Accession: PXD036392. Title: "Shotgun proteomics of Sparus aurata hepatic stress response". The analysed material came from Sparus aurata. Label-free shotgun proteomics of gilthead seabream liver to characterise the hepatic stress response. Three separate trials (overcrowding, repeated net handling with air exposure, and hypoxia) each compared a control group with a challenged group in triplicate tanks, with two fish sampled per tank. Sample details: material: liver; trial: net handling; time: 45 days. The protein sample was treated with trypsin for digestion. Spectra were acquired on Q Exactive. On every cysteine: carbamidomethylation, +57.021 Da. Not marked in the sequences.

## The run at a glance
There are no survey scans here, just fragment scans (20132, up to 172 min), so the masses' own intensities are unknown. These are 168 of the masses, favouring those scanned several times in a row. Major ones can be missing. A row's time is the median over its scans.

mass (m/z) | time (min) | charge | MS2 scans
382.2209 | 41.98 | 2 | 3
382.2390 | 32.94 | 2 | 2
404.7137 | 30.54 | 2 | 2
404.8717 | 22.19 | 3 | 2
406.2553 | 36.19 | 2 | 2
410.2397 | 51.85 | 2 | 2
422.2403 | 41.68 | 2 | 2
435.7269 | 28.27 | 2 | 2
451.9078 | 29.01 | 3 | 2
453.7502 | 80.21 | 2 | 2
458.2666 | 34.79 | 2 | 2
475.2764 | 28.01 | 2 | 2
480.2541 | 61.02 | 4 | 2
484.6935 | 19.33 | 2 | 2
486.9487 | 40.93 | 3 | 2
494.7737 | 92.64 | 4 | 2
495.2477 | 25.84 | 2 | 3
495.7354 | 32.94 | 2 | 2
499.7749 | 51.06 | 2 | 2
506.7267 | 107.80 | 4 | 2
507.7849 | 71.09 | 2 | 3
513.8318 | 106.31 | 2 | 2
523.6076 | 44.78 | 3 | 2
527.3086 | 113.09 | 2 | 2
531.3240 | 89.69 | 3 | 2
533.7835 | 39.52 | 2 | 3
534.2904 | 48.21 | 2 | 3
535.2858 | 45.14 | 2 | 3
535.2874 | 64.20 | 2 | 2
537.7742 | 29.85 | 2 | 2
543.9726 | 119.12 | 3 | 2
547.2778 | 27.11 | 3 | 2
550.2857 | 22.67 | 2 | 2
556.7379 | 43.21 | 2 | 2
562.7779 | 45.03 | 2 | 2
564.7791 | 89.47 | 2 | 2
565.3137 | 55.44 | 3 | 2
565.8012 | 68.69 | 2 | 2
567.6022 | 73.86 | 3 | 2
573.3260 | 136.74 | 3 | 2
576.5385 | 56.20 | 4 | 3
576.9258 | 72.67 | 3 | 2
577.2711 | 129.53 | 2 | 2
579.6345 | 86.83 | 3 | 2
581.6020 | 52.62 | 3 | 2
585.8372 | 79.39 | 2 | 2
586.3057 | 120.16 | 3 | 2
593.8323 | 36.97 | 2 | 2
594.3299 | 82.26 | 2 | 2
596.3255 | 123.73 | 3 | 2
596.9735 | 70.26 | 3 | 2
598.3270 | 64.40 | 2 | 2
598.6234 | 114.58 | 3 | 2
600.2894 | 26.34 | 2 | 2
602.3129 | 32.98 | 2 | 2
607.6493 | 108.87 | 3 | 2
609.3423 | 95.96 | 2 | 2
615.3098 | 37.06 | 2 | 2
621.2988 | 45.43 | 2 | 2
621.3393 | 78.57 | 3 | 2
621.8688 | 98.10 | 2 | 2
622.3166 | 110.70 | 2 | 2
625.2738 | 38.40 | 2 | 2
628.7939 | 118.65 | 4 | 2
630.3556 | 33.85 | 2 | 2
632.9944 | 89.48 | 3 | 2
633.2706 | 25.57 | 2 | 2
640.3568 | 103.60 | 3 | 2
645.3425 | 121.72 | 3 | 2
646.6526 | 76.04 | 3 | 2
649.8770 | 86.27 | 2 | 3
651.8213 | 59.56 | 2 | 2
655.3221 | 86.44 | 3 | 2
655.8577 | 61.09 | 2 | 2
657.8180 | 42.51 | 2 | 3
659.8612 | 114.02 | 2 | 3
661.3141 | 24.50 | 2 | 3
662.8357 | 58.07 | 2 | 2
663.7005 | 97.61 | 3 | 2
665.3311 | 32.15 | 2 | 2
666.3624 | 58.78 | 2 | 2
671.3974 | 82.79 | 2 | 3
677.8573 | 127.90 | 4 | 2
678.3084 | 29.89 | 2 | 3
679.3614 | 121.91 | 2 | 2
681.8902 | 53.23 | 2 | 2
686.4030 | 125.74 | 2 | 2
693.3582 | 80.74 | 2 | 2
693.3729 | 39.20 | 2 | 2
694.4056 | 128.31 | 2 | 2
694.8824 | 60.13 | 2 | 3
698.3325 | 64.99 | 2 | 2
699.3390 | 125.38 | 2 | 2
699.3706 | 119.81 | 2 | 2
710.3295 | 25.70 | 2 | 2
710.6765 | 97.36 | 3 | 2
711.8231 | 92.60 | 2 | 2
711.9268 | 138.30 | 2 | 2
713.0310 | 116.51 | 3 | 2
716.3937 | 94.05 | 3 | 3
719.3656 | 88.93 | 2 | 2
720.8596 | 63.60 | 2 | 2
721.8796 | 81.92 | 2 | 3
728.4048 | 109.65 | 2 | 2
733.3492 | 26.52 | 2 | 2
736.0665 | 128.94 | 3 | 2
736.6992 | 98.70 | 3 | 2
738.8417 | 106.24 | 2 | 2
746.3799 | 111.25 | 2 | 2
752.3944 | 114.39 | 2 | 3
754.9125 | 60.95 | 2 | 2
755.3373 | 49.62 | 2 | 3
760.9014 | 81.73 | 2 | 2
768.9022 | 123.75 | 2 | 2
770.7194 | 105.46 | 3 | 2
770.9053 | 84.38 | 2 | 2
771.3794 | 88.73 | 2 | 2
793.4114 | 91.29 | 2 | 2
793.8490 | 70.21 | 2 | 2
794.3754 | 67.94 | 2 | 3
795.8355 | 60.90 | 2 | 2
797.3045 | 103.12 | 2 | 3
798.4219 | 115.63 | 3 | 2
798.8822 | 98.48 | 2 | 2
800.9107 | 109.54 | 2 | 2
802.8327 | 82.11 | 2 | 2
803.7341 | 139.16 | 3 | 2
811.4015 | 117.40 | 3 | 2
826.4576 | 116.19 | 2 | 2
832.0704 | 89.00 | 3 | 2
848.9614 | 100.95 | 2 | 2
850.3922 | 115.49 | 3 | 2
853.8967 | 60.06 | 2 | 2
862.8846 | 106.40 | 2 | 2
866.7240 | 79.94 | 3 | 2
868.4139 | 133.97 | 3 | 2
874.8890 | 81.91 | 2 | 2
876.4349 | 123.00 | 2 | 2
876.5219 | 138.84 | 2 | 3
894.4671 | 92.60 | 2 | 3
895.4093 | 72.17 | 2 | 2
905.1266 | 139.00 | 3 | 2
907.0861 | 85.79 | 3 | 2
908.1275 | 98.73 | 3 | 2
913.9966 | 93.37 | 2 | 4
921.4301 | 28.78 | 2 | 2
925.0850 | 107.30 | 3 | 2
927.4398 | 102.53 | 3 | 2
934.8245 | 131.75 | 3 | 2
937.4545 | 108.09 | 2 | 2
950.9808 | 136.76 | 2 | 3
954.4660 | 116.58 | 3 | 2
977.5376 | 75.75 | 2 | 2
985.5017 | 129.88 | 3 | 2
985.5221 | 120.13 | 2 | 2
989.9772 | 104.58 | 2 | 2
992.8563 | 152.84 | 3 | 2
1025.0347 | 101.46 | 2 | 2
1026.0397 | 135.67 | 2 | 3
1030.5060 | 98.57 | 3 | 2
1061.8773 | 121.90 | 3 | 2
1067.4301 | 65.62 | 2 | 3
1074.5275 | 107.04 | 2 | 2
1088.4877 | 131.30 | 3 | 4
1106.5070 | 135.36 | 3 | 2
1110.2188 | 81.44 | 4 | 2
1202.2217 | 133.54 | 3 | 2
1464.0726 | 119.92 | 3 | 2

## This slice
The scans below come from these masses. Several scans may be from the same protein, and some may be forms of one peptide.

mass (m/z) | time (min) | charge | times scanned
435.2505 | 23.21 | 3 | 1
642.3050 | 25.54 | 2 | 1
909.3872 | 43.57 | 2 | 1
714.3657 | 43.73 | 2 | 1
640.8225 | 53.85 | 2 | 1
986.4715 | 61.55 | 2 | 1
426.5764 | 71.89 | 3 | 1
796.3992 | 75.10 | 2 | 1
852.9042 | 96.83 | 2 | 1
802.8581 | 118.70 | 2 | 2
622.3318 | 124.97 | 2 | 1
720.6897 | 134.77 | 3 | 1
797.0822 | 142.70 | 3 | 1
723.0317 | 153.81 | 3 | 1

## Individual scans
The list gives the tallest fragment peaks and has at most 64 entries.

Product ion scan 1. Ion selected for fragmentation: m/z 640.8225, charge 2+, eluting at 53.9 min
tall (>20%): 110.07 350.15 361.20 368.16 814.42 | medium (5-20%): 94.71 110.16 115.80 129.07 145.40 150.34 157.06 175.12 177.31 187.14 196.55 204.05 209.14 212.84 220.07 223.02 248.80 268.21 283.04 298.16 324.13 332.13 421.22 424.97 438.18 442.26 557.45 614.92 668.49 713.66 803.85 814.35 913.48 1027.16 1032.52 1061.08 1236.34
Assigned peaks: 814.42 (y6), 361.20 (y2), 368.16 (b3), 350.15 (b3-H2O), 110.07 (imm(H)), 913.48 (y7), 175.12 (y1)
First choice: ETHVPLQDWR
Match probability: 90%
From: L-glutamate gamma-semialdehyde dehydrogenase (ALDH4A1, A0A671VPN3)

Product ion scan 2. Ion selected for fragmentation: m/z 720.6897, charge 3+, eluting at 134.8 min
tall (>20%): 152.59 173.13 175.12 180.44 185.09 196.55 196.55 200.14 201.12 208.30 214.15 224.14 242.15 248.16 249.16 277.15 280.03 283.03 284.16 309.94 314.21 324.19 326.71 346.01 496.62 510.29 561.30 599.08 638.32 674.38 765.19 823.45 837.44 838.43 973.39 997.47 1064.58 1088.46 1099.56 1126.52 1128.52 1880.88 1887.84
Assigned peaks: nothing assigned
First choice: none found

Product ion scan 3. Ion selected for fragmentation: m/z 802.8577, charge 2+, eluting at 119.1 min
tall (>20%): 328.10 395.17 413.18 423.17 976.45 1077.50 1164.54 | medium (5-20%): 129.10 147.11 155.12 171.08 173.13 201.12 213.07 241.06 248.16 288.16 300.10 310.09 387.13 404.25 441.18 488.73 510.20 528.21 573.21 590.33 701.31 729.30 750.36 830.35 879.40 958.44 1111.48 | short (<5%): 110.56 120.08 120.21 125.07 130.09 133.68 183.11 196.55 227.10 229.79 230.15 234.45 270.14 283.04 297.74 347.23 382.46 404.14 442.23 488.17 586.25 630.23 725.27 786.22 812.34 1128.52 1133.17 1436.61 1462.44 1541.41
Assigned peaks: nothing assigned
First choice: unidentified

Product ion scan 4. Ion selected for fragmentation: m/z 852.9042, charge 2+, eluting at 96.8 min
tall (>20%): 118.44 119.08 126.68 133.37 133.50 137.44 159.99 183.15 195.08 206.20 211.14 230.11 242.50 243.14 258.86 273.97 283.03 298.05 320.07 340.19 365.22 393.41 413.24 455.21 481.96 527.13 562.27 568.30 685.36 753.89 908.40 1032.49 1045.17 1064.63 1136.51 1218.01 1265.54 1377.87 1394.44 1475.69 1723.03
Assigned peaks: 1475.69 (y12), 908.40 (y7), 1265.54 (y10), 230.11 (b2), 1136.51 (y9), 340.19 (internal-PLE), 455.21 (internal-PLED), 562.27 (y4), 568.30 (internal-PLEDI)
First choice: TQPLEDISCVSWNR
Match probability: 90%
From: Protein transport protein Sec31A (SEC31A, A0A671WPR0)

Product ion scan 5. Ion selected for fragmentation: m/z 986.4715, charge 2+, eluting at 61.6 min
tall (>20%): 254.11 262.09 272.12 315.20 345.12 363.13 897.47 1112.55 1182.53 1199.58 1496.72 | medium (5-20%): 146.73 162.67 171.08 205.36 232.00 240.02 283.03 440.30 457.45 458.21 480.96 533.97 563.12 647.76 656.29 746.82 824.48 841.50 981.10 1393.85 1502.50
Assigned peaks: 1496.72 (y15), 345.12 (b3-H2O), 315.20 (y3), 363.13 (b3), 897.47 (y8), 1112.55 (y11), 262.09 (b2), 1199.58 (y12), 458.21 (b4-H2O)
First choice: TCTLPEASGSAPQEIDPAK
Match probability: 90%
From: Transmembrane 9 superfamily member (TM9SF4, A0A671UA10)

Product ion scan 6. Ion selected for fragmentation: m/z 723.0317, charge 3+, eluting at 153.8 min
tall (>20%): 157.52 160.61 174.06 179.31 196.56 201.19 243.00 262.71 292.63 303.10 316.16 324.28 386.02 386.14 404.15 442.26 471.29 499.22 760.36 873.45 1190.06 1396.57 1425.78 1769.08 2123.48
Assigned peaks: 386.14 (b3-H2O), 303.10 (b2), 760.36 (y6), 873.45 (y7), 471.29 (y4), 316.16 (y5++), 499.22 (b4-H2O), 174.06 (b1), 404.15 (b3)
First choice: (+42.01)-METLYSIPFAVLECPNIK
Match probability: 90%
From: Oligosaccharyltransferase complex subunit (OSTC, A0A671YWW5)

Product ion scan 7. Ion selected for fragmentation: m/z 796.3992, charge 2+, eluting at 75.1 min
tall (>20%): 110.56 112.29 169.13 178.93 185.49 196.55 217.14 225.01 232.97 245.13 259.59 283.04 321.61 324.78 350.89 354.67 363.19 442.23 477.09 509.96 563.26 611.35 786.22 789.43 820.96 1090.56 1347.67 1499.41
Assigned peaks: 217.14 (a2), 245.13 (b2), 1347.67 (y13), 563.26 (y5), 1090.56 (y10), 363.19 (y3), 789.43 (y7)
First choice: IMAGESDVIIAESEK
Match probability: 90%
From: Protein transport protein Sec31A (SEC31A, A0A671WPR0)

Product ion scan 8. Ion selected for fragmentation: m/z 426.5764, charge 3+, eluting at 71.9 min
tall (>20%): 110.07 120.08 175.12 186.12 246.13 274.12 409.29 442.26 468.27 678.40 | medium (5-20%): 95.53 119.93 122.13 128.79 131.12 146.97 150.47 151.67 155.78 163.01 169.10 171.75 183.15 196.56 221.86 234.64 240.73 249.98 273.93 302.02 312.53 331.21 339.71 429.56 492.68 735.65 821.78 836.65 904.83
Assigned peaks: 678.40 (y6), 186.12 (a2), 468.27 (y4), 110.07 (imm(H)), 175.12 (y1), 339.71 (y6++), 234.64 (y4++), 331.21 (y3)
First choice: NVLCIPIHGVR
Match probability: 90%
From: Inositol-1-monophosphatase (IMPA1, A0A671Z4X4)

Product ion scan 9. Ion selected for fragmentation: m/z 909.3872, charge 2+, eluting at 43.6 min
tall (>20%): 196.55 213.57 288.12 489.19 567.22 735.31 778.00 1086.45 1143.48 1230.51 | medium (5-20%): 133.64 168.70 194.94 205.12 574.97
Assigned peaks: 735.31 (y6), 1230.51 (y11), 1143.48 (y10), 1086.45 (y9), 567.22 (y4), 288.12 (internal-SEA), 489.19 (b5)
First choice: NSSEAVSGSYTPACEMK
Match probability: 90%
From: Solute carrier family 7 member 1 (SLC7A1, A0A671UK15)

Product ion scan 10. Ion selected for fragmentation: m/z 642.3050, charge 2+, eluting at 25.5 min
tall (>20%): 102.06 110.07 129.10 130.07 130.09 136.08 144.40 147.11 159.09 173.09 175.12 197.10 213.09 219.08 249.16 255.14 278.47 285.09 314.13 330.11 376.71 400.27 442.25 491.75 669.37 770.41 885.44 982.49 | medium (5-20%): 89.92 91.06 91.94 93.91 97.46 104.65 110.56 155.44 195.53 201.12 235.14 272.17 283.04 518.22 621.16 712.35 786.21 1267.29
Assigned peaks: 669.37 (y6), 491.75 (y9++), 314.13 (internal-PDT), 400.27 (y3), 175.12 (y1), 982.49 (y9), 770.41 (y7), 159.09 (imm(W)), 885.44 (y8), 376.71 (y7-H2O++), 255.14 (y2-NH3), 272.17 (y2)
First choice: WDPDTPGDKPR
Match probability: 99%
From: a variant or close relative of Succinate dehydrogenase [ubiquinone] iron-sulfur subunit, mitochondrial (SDHB, A0A671VKF0)

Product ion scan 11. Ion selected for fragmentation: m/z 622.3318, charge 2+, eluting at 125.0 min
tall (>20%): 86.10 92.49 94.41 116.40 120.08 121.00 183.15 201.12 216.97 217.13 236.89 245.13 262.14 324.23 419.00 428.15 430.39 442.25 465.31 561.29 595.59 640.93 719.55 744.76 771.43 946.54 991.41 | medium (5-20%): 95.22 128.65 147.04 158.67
Assigned peaks: 771.43 (y7), 201.12 (a2), 86.10 (imm(L/I)), 561.29 (y5), 120.08 (imm(F)), 324.23 (internal-PII), 262.14 (y2)
First choice: DLPFPIIADDK
Match probability: 90%
From: Peroxiredoxin-6 (prdx6, A0A671V7L5)

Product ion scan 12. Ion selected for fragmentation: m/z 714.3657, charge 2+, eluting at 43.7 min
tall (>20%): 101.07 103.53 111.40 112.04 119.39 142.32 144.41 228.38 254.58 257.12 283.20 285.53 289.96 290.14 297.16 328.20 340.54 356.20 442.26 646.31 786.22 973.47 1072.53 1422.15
Assigned peaks: 973.47 (y8), 257.12 (b3), 1072.53 (y9), 646.31 (y5), 290.14 (y2), 101.07 (a2)
First choice: AGQVVQQALQDDR
Match probability: 90%
From: Inositol-1-monophosphatase (IMPA1, A0A671Z4X4)

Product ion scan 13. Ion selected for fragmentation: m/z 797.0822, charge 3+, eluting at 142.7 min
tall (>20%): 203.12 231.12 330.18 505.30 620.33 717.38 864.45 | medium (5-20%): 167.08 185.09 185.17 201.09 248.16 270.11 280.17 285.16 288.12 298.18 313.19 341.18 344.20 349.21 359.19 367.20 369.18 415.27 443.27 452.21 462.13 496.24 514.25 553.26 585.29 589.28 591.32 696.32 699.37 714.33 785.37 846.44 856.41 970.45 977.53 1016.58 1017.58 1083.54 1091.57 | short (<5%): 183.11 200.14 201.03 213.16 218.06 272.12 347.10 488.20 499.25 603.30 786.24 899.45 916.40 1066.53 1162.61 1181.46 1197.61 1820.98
Assigned peaks: 231.12 (b2), 717.38 (y7), 330.18 (b3), 203.12 (a2), 505.30 (y5), 864.45 (y8), 620.33 (y6), 349.21 (y3), 699.37 (y7-H2O), 443.27 (b4), 280.17 (internal-IPS-H2O), 514.25 (internal-PSLSE), 369.18 (internal-PN(+0.98)GV), 415.27 (a4), 585.29 (internal-PSLSEA), 359.19 (y7++), 248.16 (y2), 185.17 (internal-VI-CO), 270.11 (internal-PN(+0.98)G), 977.53 (y9), 344.20 (internal-MVI), 185.09 (internal-PS), 201.09 (internal-EA), 1091.57 (y10), 298.18 (internal-IPS), 288.12 (internal-SEA), 167.08 (internal-PS-H2O), 846.44 (y8-H2O), 603.30 (y6-NH3), 213.16 (internal-VI), 272.12 (internal-AEA), 1162.61 (y11)
First choice: VMVIPSLSEAEAANLFPN(+0.98)GVTTK
Match probability: 99%
From: Peroxiredoxin-6 (prdx6, A0A671V7L5)

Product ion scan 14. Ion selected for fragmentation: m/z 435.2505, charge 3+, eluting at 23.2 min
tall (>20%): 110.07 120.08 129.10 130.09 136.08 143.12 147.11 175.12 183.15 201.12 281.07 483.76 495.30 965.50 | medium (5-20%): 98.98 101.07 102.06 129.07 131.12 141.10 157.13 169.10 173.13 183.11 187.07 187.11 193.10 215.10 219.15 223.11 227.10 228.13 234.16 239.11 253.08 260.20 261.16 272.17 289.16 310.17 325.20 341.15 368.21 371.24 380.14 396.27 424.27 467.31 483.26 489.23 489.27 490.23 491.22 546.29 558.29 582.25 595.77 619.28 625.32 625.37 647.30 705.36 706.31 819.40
Assigned peaks: 129.10 (y1-H2O), 147.11 (y1), 110.07 (imm(H)), 130.09 (y1-NH3), 965.50 (y8), 483.76 (y8++ iso1), 483.26 (y8++), 368.21 (y6-H2O++), 101.07 (imm(Q)), 102.06 (imm(E)), 260.20 (y2)
First choice: KPIPDEHQVLK
Match probability: 90%
From: Protein transport protein Sec31A (SEC31A, A0A671WPR0)

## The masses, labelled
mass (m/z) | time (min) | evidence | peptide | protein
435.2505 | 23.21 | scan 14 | KPIPDEHQVLK | SEC31A
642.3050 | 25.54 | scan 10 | WDPDTPGDKPR | a variant or close relative of SDHB
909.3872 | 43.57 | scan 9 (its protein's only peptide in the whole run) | NSSEAVSGSYTPACEMK | SLC7A1 (rests on one peptide)
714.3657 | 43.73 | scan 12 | AGQVVQQALQDDR | IMPA1
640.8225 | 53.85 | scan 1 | ETHVPLQDWR | ALDH4A1
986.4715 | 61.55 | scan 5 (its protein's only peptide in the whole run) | TCTLPEASGSAPQEIDPAK | TM9SF4 (rests on one peptide)
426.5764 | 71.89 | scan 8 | NVLCIPIHGVR | IMPA1
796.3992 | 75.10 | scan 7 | IMAGESDVIIAESEK | SEC31A
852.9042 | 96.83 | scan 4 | TQPLEDISCVSWNR | SEC31A
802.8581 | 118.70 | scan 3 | unknown | -
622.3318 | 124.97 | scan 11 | DLPFPIIADDK | prdx6
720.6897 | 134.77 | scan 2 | unknown | -
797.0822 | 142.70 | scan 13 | VMVIPSLSEAEAANLFPN(+0.98)GVTTK | prdx6
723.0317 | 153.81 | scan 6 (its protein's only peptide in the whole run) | (+42.01)-METLYSIPFAVLECPNIK | OSTC (rests on one peptide)

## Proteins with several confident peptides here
- Scans 4, 7 and 14: 3 peptides of Protein transport protein Sec31A (SEC31A, A0A671WPR0). These scans cover residues 106-120, 165-178 and 1353-1363 of its 1463 residues.
- Scans 8 and 12: 2 peptides of Inositol-1-monophosphatase (IMPA1, A0A671Z4X4). These scans cover residues 19-31 and 181-191 of its 282 residues.
- Scans 11 and 13: 2 peptides of Peroxiredoxin-6 (prdx6, A0A671V7L5). These scans cover residues 95-105 and 185-207 of its 229 residues.